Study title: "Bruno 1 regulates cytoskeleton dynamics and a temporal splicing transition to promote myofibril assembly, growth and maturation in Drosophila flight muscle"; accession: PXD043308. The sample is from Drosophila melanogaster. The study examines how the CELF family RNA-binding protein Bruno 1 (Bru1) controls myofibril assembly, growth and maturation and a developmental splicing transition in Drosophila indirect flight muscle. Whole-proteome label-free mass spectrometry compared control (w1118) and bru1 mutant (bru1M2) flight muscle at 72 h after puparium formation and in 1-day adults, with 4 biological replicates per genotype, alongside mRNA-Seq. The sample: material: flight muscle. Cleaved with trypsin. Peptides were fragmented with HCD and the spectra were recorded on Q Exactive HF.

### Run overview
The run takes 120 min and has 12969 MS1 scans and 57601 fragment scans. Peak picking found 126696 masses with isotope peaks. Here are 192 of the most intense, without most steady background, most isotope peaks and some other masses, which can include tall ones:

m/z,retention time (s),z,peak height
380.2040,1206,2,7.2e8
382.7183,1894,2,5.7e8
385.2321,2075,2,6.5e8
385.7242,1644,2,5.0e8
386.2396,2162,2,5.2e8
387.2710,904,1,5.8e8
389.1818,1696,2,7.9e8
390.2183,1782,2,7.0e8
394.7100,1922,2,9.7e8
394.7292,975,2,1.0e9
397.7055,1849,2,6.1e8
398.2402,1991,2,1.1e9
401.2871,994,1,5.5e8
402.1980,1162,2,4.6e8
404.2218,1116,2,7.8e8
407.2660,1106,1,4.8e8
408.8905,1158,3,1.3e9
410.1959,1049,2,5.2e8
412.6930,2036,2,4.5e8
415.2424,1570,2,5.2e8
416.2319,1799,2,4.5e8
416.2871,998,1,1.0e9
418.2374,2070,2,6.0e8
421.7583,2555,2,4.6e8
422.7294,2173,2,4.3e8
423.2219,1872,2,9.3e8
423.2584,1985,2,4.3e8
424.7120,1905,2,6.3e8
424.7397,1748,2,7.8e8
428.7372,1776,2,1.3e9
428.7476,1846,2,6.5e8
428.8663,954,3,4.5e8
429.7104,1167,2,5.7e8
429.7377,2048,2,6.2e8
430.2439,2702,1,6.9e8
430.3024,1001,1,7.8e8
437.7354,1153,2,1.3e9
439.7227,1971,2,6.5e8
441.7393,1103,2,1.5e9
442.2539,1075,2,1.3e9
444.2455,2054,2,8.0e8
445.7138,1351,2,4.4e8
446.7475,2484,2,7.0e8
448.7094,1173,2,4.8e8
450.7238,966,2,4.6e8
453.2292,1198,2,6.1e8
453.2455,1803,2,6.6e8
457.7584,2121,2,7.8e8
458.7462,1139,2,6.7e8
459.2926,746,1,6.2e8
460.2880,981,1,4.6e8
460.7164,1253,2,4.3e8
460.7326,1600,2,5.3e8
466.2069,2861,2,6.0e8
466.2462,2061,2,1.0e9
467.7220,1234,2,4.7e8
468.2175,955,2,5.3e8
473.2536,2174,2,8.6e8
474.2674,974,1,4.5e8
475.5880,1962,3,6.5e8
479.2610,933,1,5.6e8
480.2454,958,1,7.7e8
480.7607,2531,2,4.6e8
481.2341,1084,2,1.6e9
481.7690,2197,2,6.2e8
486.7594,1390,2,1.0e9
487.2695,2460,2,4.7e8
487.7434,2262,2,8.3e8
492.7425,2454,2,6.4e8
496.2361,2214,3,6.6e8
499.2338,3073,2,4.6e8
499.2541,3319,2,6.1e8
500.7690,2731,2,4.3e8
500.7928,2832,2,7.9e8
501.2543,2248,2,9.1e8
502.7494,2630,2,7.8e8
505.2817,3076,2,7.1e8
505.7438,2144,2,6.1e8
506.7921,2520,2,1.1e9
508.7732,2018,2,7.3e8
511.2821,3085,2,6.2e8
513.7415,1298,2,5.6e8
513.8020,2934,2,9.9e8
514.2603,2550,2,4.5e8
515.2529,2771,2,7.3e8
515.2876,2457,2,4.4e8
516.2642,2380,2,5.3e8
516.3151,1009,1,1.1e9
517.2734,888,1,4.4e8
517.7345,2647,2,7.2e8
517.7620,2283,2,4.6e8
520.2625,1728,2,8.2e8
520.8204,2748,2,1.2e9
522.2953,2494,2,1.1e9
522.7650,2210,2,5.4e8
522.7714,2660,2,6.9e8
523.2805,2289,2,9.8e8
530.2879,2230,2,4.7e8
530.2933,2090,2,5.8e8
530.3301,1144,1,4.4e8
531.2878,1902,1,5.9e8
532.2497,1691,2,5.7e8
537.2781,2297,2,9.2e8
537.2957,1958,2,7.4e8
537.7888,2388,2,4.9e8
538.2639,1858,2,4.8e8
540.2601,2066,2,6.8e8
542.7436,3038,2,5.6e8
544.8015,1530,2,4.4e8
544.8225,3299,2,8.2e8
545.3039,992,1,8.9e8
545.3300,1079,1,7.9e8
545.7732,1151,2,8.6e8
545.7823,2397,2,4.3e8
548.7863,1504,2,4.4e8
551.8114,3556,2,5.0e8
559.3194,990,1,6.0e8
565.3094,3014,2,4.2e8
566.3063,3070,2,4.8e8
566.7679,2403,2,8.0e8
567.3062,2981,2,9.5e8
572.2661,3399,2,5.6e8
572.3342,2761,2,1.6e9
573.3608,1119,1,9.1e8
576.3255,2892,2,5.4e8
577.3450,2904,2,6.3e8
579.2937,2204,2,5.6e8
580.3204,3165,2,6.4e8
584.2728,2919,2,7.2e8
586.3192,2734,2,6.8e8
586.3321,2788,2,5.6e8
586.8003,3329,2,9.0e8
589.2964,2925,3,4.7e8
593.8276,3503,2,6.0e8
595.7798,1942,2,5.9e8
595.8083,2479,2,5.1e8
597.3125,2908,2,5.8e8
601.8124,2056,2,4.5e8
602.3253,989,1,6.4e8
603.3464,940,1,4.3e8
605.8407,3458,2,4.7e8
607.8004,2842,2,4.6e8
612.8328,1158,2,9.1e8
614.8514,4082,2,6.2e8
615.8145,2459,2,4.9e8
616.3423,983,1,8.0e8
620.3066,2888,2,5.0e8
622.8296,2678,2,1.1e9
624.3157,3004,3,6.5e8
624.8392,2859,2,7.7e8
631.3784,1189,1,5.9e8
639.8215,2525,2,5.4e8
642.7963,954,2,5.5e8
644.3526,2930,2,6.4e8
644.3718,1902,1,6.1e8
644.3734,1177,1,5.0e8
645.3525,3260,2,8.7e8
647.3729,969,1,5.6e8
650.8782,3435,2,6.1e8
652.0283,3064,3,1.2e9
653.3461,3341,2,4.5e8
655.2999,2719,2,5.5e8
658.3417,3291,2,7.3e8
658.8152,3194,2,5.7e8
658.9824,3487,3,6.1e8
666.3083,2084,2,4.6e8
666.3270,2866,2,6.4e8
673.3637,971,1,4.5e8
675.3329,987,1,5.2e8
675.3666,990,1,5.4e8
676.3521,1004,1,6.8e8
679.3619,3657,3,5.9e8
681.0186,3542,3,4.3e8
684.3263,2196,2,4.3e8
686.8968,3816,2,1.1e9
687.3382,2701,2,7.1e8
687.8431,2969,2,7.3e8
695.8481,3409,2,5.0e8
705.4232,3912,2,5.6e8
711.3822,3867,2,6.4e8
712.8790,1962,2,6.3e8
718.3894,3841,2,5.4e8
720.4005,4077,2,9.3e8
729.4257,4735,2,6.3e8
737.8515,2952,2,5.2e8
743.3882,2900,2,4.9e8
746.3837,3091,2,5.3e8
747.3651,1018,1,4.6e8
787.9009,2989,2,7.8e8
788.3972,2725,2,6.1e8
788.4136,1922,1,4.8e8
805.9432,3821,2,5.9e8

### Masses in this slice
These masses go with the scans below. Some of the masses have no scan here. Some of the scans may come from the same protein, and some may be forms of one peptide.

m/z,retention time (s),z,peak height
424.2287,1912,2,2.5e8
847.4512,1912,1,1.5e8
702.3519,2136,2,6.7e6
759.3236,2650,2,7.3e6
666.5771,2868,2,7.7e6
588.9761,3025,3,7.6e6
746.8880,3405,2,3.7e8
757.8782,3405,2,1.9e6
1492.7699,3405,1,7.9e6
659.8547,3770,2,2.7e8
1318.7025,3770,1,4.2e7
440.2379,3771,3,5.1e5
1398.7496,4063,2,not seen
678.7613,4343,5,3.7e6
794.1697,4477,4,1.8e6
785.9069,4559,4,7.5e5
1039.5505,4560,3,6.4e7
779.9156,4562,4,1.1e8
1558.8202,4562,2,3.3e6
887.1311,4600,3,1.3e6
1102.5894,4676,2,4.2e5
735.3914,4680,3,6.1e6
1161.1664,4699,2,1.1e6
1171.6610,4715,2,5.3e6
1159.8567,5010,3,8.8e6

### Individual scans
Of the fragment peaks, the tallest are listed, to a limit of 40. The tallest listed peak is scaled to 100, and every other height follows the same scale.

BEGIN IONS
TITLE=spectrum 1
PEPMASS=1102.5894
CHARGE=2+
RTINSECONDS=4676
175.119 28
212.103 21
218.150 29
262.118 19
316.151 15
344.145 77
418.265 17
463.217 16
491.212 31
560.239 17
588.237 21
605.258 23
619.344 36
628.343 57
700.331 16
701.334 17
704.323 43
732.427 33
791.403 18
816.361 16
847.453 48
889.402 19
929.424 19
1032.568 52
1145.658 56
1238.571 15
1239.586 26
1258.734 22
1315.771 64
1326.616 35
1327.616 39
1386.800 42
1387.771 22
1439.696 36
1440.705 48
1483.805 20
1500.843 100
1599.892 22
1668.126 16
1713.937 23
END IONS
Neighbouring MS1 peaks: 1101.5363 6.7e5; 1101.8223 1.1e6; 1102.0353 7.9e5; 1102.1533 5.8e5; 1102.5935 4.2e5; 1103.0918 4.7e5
Assignments: y2 = 218.150; internal FN = 262.118; a3 = 316.151; b3 = 344.145; y4 = 418.265; a4 = 463.217; b4 = 491.212; b5-17 = 588.237; b5 = 605.258; y6 = 619.344; b6 = 704.323; y7 = 732.427; y8 = 847.453; b8 = 889.402; y9 = 1032.568; y10 = 1145.658; y11 = 1258.734; y12 = 1315.771; y13 = 1386.800; y14-17 = 1483.805; y14 = 1500.843; y15 = 1599.892; y16 = 1713.937
Likeliest peptide: DDLFNVNAGIIK(+57.02)DISNSIAK
ID confidence: 90%
Protein: Malate dehydrogenase, mitochondrial (Mdh2, Q9VEB1)

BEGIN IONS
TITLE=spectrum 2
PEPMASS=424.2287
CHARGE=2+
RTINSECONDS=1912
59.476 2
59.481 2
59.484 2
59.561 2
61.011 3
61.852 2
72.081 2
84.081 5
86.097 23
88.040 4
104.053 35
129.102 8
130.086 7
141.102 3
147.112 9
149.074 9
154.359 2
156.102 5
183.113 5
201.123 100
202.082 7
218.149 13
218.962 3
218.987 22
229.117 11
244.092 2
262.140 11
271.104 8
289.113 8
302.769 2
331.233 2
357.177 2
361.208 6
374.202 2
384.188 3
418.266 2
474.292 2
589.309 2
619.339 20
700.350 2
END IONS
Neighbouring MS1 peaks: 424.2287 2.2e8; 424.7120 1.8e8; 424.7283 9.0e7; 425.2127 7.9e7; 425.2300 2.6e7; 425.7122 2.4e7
Against scan 1, this peptide measures about 1356.72 Da lighter. The peaks in common include scan 1's y2, y4 and y6.
Assignments: immonium K-17 = 84.081; immonium L/I = 86.097; a1 = 88.040; y1-18 = 129.102; y1-17 = 130.086; y1 = 147.112; a2 = 201.123; internal SN = 202.082; y2 = 218.149; b2 = 229.117; internal SNS-18 = 271.104; internal SNS = 289.113; y3 = 331.233; y4 = 418.266; y6 = 619.339
Likeliest peptide: DISNSIAK
ID confidence: 98%
Protein: Malate dehydrogenase, mitochondrial (Mdh2, Q9VEB1)

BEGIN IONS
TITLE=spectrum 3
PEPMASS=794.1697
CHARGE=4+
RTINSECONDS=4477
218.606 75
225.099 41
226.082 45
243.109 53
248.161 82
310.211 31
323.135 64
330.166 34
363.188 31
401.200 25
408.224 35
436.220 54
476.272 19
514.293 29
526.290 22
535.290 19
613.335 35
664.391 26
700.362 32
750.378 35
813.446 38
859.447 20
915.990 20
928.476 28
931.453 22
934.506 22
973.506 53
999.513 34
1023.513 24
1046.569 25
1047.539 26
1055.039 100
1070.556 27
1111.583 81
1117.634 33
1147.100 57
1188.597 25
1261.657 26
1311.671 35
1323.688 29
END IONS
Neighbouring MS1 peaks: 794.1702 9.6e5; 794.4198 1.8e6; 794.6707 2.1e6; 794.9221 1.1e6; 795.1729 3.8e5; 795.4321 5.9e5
Assignments: b2-18 = 225.099; b2-17 = 226.082; b2 = 243.109; y2 = 248.161; internal PLV = 310.211; b3-17 = 323.135; internal TDL = 330.166; y3 = 363.188; b4-17 = 436.220; y4 = 476.272; internal PLVTD = 526.290; b5-17 = 535.290; y5 = 613.335; y6 = 700.362; b7-18 = 750.378; y7 = 813.446; y16^2+ = 859.447; y17^2+ = 915.990; y8 = 928.476; b9-18 = 934.506; y18^2+ = 973.506; y9 = 999.513; y19^2+ = 1055.039; y10 = 1070.556; y20^2+ = 1111.583; y21^2+ = 1147.100; y24^2+ = 1311.671; y13 = 1323.688
Likeliest peptide: QNPLVTDLALYDIVH(+57.02)TPGVAADLSHIDTK
ID confidence: 70%
Protein: Malate dehydrogenase, mitochondrial (Mdh2, Q9VEB1), if the peptide is right

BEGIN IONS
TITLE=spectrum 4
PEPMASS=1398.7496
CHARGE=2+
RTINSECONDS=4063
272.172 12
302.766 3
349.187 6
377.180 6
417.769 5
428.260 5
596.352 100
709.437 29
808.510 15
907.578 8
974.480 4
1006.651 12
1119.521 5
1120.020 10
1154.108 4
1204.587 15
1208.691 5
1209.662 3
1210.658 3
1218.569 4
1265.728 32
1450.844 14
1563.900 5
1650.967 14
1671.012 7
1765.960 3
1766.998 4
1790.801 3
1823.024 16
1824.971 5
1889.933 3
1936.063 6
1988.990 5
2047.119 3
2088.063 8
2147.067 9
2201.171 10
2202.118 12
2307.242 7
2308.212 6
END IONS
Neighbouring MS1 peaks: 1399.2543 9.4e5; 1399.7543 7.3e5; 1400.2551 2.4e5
Assignments: y2 = 272.172; a4 = 349.187; b4 = 377.180; y4 = 428.260; y6 = 596.352; y7 = 709.437; y8 = 808.510; y9 = 907.578; b10 = 974.480; y10 = 1006.651; y23^2+ = 1154.108; y12 = 1208.691; y24^2+ = 1210.658; y13 = 1265.728; y14 = 1450.844; y15 = 1563.900; y16 = 1650.967; y17 = 1765.960; y18 = 1823.024; b19 = 1889.933; y19 = 1936.063; b20 = 1988.990; y20-17 = 2047.119; b21 = 2088.063; b22 = 2201.171; y23 = 2307.242
Likeliest peptide: TAGFIGADQLGDSLK(+57.02)GSDVVVIPAGVPR
ID confidence: 90%
Protein: Malate dehydrogenase, mitochondrial (Mdh2, Q9VEB1)

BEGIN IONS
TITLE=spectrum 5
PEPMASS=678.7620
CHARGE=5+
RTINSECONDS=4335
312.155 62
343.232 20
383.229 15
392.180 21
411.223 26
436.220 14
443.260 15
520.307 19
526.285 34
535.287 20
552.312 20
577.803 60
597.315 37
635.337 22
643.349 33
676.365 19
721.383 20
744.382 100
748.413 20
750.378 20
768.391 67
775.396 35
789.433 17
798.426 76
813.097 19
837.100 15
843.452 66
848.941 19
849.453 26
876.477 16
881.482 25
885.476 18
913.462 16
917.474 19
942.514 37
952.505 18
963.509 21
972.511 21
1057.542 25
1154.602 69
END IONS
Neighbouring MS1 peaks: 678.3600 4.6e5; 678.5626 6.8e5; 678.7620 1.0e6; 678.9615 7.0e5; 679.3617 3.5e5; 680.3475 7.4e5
Assignments: no ion series assigned
Likeliest peptide: unassigned

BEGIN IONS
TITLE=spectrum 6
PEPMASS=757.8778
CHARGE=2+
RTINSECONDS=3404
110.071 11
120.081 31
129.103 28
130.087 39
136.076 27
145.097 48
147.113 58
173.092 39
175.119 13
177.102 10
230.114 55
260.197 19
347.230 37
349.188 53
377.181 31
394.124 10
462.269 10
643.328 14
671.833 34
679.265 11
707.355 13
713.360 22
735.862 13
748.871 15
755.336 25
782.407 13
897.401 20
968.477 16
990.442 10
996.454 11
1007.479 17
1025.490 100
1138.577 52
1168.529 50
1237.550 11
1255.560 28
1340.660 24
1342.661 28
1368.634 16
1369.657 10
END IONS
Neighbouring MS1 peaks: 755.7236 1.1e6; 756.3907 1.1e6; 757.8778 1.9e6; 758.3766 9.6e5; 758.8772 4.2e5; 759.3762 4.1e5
Assignments: immonium F = 120.081; y1-18 = 129.103; y1-17 = 130.087; a2 = 145.097; y1 = 147.113; b2 = 173.092; b3 = 230.114; y2 = 260.197; y3 = 347.230; a4 = 349.188; b4 = 377.181; y12^2+ = 643.328; y13^2+ = 671.833; y14^2+ = 707.355; precursor-18^2+ = 748.871; b8 = 755.336; y9 = 968.477; y10-18 = 1007.479; y10 = 1025.490; y11 = 1138.577; b12 = 1168.529; b13-18 = 1237.550; b13 = 1255.560; y13 = 1342.661; b14 = 1368.634
Likeliest peptide: TAGFIGADQLGDSLK with a sodium ion in place of a proton (+21.982 Da) (unlocalised)
ID confidence: 90%
Protein: Malate dehydrogenase, mitochondrial (Mdh2, Q9VEB1)

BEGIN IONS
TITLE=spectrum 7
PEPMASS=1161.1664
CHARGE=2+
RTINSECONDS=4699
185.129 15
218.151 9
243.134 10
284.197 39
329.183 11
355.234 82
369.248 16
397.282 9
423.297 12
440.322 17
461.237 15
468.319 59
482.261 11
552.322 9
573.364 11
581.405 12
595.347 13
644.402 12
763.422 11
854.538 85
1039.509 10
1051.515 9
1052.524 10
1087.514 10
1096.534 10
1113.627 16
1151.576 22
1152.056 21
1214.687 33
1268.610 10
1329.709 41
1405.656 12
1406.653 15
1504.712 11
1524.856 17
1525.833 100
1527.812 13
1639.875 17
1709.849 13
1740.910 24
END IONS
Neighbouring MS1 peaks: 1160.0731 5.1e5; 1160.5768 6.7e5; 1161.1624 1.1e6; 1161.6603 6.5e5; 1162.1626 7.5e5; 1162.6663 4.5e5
Assignments: b2 = 185.129; internal EI = 243.134; b3 = 284.197; internal ITN = 329.183; b4 = 355.234; internal LVAI = 397.282; a5 = 440.322; b5 = 468.319; internal PIAAE = 482.261; y5 = 573.364; b6 = 581.405; internal PIAAEI = 595.347; y6 = 644.402; y14^2+ = 763.422; y8 = 854.538; y10 = 1113.627; y11 = 1214.687; y12 = 1329.709; y14 = 1525.833; y15 = 1639.875; y16 = 1740.910
Likeliest peptide: ALVAIITNPVN(+0.98)TC(+57.02)VPIAAEILK
ID confidence: 99%
Protein: Malate dehydrogenase, mitochondrial (Mdh2, Q9VEB1)

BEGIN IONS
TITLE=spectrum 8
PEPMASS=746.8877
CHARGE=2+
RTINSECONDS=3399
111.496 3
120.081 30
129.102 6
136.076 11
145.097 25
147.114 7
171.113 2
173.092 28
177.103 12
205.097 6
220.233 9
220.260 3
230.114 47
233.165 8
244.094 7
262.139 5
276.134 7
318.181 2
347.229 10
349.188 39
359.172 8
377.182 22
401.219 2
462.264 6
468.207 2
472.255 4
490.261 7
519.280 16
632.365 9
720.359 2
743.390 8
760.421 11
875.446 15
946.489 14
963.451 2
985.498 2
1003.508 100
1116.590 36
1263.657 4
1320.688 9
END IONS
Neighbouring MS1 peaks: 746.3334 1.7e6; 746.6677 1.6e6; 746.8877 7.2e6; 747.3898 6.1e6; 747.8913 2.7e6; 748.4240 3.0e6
Relative to scan 6, the neutral mass is about 21.98 Da lighter. Recurring here: that scan's b2, b3, b4, y1 and y3. Moved by the same mass: scan 6's y9 to 946.489, y10 to 1003.508, y11 to 1116.590, y13 to 1320.688.
Assignments: immonium F = 120.081; y1-18 = 129.102; a2 = 145.097; y1 = 147.114; internal IG = 171.113; b2 = 173.092; internal GF-28 = 177.103; internal GF = 205.097; b3 = 230.114; internal DQ = 244.094; internal AGF = 276.134; internal GFI = 318.181; y3 = 347.229; a4 = 349.188; b4-18 = 359.172; b4 = 377.182; y4 = 462.264; b5-18 = 472.255; b5 = 490.261; y5 = 519.280; y6 = 632.365; y7-17 = 743.390; y7 = 760.421; y8 = 875.446; y9 = 946.489; y10-18 = 985.498; y10 = 1003.508; y11 = 1116.590; y12 = 1263.657; y13 = 1320.688
Likeliest peptide: TAGFIGADQLGDSLK
ID confidence: 99%
Protein: Malate dehydrogenase, mitochondrial (Mdh2, Q9VEB1)

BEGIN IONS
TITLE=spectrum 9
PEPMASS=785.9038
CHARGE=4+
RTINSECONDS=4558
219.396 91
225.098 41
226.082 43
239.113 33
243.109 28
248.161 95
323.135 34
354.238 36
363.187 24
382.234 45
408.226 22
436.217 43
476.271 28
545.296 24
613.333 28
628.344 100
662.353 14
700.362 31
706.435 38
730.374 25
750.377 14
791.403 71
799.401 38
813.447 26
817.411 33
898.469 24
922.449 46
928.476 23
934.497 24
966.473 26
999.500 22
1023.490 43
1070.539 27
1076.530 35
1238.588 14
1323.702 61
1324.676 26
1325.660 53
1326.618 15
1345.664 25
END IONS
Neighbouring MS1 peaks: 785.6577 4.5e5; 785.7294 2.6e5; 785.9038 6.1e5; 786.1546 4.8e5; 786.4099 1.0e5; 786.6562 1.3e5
Assignments: b2-18 = 225.098; b2-17 = 226.082; internal HT = 239.113; b2 = 243.109; y2 = 248.161; b3-17 = 323.135; y3 = 363.187; b4-17 = 436.217; y4 = 476.271; y5 = 613.333; y13^2+ = 662.353; y6 = 700.362; y20^3+ = 730.374; b7-18 = 750.377; y7 = 813.447; y8 = 928.476; y26^3+ = 934.497; y9 = 999.500; y10 = 1070.539; y13 = 1323.702; b25-17^2+ = 1324.676
Likeliest peptide: QNPLVTDLALYDIVHTPGVAADLSHIDTK plus an aluminium ion in place of three protons (+23.958 Da), site not determined
ID confidence: 40%
Protein: Malate dehydrogenase, mitochondrial (Mdh2, Q9VEB1), if the peptide is right

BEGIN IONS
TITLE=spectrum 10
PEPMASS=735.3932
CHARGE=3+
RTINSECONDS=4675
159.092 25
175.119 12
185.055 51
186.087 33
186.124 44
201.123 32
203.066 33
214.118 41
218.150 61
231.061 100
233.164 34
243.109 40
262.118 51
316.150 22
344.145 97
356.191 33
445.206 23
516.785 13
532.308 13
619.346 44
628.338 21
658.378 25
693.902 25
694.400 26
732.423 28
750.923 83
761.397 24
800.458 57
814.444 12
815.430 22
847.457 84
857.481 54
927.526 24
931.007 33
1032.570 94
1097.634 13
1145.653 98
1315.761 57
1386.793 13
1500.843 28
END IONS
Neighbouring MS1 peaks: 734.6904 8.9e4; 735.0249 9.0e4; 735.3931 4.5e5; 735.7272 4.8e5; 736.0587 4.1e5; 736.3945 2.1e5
Same neutral mass as scan 1, at another charge and at about the same time. The peaks in common include that scan's y6, y7, y8, y9, y10, y12, y13 and y14.
Assignments: internal NA = 186.087; internal NV-28 = 186.124; y2-17 = 201.123; a2 = 203.066; internal NV = 214.118; y2 = 218.150; b2 = 231.061; internal NAG = 243.109; internal FN = 262.118; a3 = 316.150; b3 = 344.145; internal NAGI = 356.191; y9^2+ = 516.785; y5 = 532.308; y6 = 619.346; y12^2+ = 658.378; y13^2+ = 693.902; y13^2+ M+1 = 694.400; y7 = 732.423; y14^2+ = 750.923; y15^2+ = 800.458; y8 = 847.457; y16^2+ = 857.481; y17^2+ = 931.007; y9 = 1032.570; y10 = 1145.653; y12 = 1315.761; y13 = 1386.793; y14 = 1500.843
Likeliest peptide: DDLFNVNAGIIK(+57.02)DISNSIAK
ID confidence: 90%
Protein: Malate dehydrogenase, mitochondrial (Mdh2, Q9VEB1)

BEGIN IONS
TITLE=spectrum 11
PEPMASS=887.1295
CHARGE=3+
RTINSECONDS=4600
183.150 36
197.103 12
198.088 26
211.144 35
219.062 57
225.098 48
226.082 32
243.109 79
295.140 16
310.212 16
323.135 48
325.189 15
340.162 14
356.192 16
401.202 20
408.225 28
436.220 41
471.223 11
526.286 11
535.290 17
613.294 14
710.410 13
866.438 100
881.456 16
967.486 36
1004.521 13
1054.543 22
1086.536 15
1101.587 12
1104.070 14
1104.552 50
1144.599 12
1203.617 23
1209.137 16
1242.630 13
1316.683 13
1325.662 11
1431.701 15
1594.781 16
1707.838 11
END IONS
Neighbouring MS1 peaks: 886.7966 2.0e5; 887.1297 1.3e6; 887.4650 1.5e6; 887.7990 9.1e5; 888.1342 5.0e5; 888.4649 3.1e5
Assignments: internal PL-28 = 183.150; internal PL = 211.144; b2-18 = 225.098; b2-17 = 226.082; b2 = 243.109; internal PLV = 310.212; b3-17 = 323.135; internal NPL = 325.189; b3 = 340.162; y3 = 356.192; internal TDLA = 401.202; b4-17 = 436.220; y4 = 471.223; internal PLVTD = 526.286; b5-17 = 535.290; y6 = 613.294; y9 = 866.438; b8 = 881.456; y10 = 967.486; y20^2+ = 1054.543; y11-18 = 1086.536; y21^2+ = 1104.070; y11 = 1104.552; y12 = 1203.617; b23^2+ = 1209.137; y13 = 1316.683; b12-18 = 1325.662; y14 = 1431.701; y15 = 1594.781; y16 = 1707.838
Likeliest peptide: QNPLVTDLALYDIVHTPGVAADLSH
ID confidence: 99%
Protein: Malate dehydrogenase, mitochondrial (Mdh2, Q9VEB1)

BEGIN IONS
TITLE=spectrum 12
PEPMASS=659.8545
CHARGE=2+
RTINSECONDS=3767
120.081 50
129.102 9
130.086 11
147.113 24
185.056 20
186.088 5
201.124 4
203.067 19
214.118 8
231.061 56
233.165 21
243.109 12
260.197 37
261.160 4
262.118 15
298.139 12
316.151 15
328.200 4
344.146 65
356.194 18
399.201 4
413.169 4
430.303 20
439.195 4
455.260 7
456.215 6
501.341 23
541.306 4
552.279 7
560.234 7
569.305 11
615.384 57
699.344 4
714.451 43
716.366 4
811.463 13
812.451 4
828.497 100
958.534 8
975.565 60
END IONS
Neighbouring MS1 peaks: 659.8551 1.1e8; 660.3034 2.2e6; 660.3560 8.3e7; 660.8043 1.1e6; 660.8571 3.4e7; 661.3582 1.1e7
Compared with scan 10, this peptide measures about 885.46 Da lighter. The peaks in common include scan 10's b2 and b3. Moved by the same mass: that scan's y10 to 260.197 (y2 here), y12 to 430.303 (y4 here), y13 to 501.341 (y5 here), y14 to 615.384 (y6 here).
Assignments: immonium F = 120.081; y1-18 = 129.102; y1-17 = 130.086; y1 = 147.113; internal NA = 186.088; a2 = 203.067; internal NV = 214.118; b2 = 231.061; internal LF-28 = 233.165; internal NAG = 243.109; y2 = 260.197; internal LF = 261.160; internal FN = 262.118; a3 = 316.151; b3 = 344.146; internal NAGI = 356.194; internal NVNA = 399.201; y4 = 430.303; y5 = 501.341; y6 = 615.384; y7 = 714.451; y8-17 = 811.463; y8 = 828.497; y9-17 = 958.534; y9 = 975.565
Likeliest peptide: DDLFNVNAGIIK
ID confidence: 99%
Protein: Malate dehydrogenase, mitochondrial (Mdh2, Q9VEB1)

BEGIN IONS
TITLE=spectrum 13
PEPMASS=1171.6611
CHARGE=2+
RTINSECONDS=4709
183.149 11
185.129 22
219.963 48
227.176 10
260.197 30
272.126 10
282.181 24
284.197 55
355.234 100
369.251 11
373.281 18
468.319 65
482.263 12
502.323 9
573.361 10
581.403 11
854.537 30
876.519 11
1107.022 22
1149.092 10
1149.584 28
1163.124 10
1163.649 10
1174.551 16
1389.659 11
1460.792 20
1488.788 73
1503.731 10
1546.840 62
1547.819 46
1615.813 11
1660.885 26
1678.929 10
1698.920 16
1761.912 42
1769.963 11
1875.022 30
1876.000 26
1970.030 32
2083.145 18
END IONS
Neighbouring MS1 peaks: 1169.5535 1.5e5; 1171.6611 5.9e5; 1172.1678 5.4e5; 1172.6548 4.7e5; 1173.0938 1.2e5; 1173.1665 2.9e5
Assignments: no ion series assigned
Likeliest peptide: no reliable match

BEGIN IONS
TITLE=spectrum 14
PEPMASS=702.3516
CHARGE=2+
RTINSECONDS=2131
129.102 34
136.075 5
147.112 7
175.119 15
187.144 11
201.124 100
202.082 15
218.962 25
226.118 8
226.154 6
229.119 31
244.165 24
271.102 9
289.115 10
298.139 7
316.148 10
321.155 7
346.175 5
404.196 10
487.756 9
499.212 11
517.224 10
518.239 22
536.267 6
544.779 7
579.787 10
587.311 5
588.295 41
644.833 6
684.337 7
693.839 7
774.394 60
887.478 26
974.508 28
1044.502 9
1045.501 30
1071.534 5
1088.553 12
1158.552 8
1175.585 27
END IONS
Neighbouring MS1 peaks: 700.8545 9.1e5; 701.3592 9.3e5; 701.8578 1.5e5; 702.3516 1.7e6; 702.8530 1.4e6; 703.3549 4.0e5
Relative to scan 2, the neutral mass is about 556.25 Da heavier. Recurring here: scan 2's b2 and y1. Shifted by that mass: that scan's y2 to 774.394 (y6 here), y3 to 887.478 (y7 here), y4 to 974.508 (y8 here), y6 to 1175.585 (y10 here).
Assignments: y1-18 = 129.102; y1 = 147.112; a2 = 201.124; internal SN = 202.082; y2-18 = 226.154; b2 = 229.119; y2 = 244.165; internal SNS-18 = 271.102; internal SNS = 289.115; b3-18 = 298.139; b3 = 316.148; y3 = 404.196; y8^2+ = 487.756; b5-18 = 499.212; b5 = 517.224; y4 = 518.239; y9-17^2+ = 536.267; y9^2+ = 544.779; y10-17^2+ = 579.787; y10^2+ = 588.295; y11^2+ = 644.833; precursor-17^2+ = 693.839; y6 = 774.394; y7 = 887.478; y8 = 974.508; y9-17 = 1071.534; y9 = 1088.553; y10-17 = 1158.552; y10 = 1175.585
Likeliest peptide: DISNSIAK(+57.02)NC(+57.02)PK
ID confidence: 75%
Protein: Malate dehydrogenase, mitochondrial (Mdh2, Q9VEB1), if the peptide is right

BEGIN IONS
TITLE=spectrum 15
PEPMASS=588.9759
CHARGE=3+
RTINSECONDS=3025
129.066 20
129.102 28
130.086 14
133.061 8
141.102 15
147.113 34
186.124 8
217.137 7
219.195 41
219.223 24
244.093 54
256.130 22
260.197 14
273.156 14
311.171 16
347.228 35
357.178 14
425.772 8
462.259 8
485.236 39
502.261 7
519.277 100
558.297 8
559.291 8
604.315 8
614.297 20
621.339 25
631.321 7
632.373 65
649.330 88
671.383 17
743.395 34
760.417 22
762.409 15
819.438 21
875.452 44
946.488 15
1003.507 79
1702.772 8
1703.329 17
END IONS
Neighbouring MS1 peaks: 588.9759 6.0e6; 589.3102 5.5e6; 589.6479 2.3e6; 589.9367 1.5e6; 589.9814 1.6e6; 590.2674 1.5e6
Relative to scan 8, this peptide measures about 272.15 Da heavier. Shared peaks include scan 8's y1, y3, y4, y5, y7, y8, y9 and y10. Shifted by that mass: scan 8's b3 to 502.261 (b5 here), b4 to 649.330 (b6 here), b5 to 762.409 (b7 here).
Assignments: internal AG = 129.066; y1-18 = 129.102; y1-17 = 130.086; y1 = 147.113; internal DQ = 244.093; b2-17 = 256.130; y2 = 260.197; b2 = 273.156; y3 = 347.228; b3-17 = 357.178; y4 = 462.259; b5-17 = 485.236; b5 = 502.261; y5 = 519.277; a6 = 621.339; b6-18 = 631.321; b6 = 649.330; y7-17 = 743.395; y7 = 760.417; b7 = 762.409; b8 = 819.438; y8 = 875.452; y9 = 946.488; y10 = 1003.507
Likeliest peptide: SK(+57.02)TAGFIGADQLGDSLK
ID confidence: 65%
Competing matches: (+57.02)-SKTAGFIGADQLGDSLK 10%
Too few site-determining ions to place the modification firmly.
Protein: Malate dehydrogenase, mitochondrial (Mdh2, Q9VEB1), if the peptide is right

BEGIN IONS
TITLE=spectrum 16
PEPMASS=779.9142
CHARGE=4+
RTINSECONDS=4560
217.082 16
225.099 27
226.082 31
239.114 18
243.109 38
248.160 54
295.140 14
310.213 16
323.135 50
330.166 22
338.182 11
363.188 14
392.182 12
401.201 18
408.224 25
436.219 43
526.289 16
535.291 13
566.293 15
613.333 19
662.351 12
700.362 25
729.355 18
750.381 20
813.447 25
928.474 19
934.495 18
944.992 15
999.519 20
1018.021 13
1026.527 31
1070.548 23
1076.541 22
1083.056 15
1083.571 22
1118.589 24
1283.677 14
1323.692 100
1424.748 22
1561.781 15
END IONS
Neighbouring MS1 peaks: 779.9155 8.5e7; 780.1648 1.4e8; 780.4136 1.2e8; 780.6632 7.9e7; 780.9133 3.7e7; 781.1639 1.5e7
Compared with scan 11, the neutral mass is about 457.26 Da heavier. Recurring here: scan 11's b2. Moved by the same mass: that scan's y3 to 813.447 (y7 here), y4 to 928.474 (y8 here), y6 to 1070.548 (y10 here), y9 to 1323.692 (y13 here), y10 to 1424.748 (y14 here).
Assignments: internal TD = 217.082; b2-18 = 225.099; b2-17 = 226.082; internal HT = 239.114; b2 = 243.109; y2 = 248.160; internal PLV = 310.213; b3-17 = 323.135; internal TDL = 330.166; internal VHT = 338.182; y3 = 363.188; internal LYD = 392.182; internal TDLA = 401.201; b4-17 = 436.219; internal PLVTD = 526.289; b5-17 = 535.291; y5 = 613.333; y13^2+ = 662.351; y6 = 700.362; b7-18 = 750.381; y7 = 813.447; y8 = 928.474; b9-18 = 934.495; y18^2+ = 944.992; y9 = 999.519; y19-17^2+ = 1018.021; y19^2+ = 1026.527; y10 = 1070.548; y20^2+ = 1083.056; y21^2+ = 1118.589; y13 = 1323.692; y14 = 1424.748
Likeliest peptide: QNPLVTDLALYDIVHTPGVAADLSHIDTK
ID confidence: 99%
Protein: Malate dehydrogenase, mitochondrial (Mdh2, Q9VEB1)

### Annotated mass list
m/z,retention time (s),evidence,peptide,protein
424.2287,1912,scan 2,DISNSIAK,Mdh2
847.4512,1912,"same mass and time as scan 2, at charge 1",DISNSIAK,Mdh2
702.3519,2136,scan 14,DISNSIAK(+57.02)NC(+57.02)PK (uncertain),"Mdh2, if the peptide is right"
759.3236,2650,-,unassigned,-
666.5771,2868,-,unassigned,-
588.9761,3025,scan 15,SK(+57.02)TAGFIGADQLGDSLK (uncertain),"Mdh2, if the peptide is right"
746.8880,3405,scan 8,TAGFIGADQLGDSLK,Mdh2
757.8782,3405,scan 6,TAGFIGADQLGDSLK + a sodium ion in place of a proton (+21.982 Da) (site open),Mdh2
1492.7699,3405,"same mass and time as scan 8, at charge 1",TAGFIGADQLGDSLK,Mdh2
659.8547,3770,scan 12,DDLFNVNAGIIK,Mdh2
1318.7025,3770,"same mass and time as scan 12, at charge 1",DDLFNVNAGIIK,Mdh2
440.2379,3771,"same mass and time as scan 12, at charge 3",DDLFNVNAGIIK,Mdh2
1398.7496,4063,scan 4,TAGFIGADQLGDSLK(+57.02)GSDVVVIPAGVPR,Mdh2
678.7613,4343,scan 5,unassigned,-
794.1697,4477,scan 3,QNPLVTDLALYDIVH(+57.02)TPGVAADLSHIDTK (uncertain),"Mdh2, if the peptide is right"
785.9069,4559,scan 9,"QNPLVTDLALYDIVHTPGVAADLSHIDTK and an aluminium ion in place of three protons (+23.958 Da), position not fixed by the fragments (only a guess)","Mdh2, if the peptide is right"
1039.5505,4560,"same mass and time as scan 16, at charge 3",QNPLVTDLALYDIVHTPGVAADLSHIDTK,Mdh2
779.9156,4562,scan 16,QNPLVTDLALYDIVHTPGVAADLSHIDTK,Mdh2
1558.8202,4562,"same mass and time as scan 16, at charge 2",QNPLVTDLALYDIVHTPGVAADLSHIDTK,Mdh2
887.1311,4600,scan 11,QNPLVTDLALYDIVHTPGVAADLSH,Mdh2
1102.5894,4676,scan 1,DDLFNVNAGIIK(+57.02)DISNSIAK,Mdh2
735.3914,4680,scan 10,DDLFNVNAGIIK(+57.02)DISNSIAK,Mdh2
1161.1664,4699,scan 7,ALVAIITNPVN(+0.98)TC(+57.02)VPIAAEILK,Mdh2
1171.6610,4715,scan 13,unassigned,-
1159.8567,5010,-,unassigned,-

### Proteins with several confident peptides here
- Scans 1, 2, 4, 6, 7, 8, 10, 11, 12 and 16: 8 peptides of Malate dehydrogenase, mitochondrial (Mdh2, Q9VEB1). These scans cover residues 46-74, 77-104, 111-130 and 135-156 of its 336 residues. Scans 3, 9, 14 and 15 may belong here too.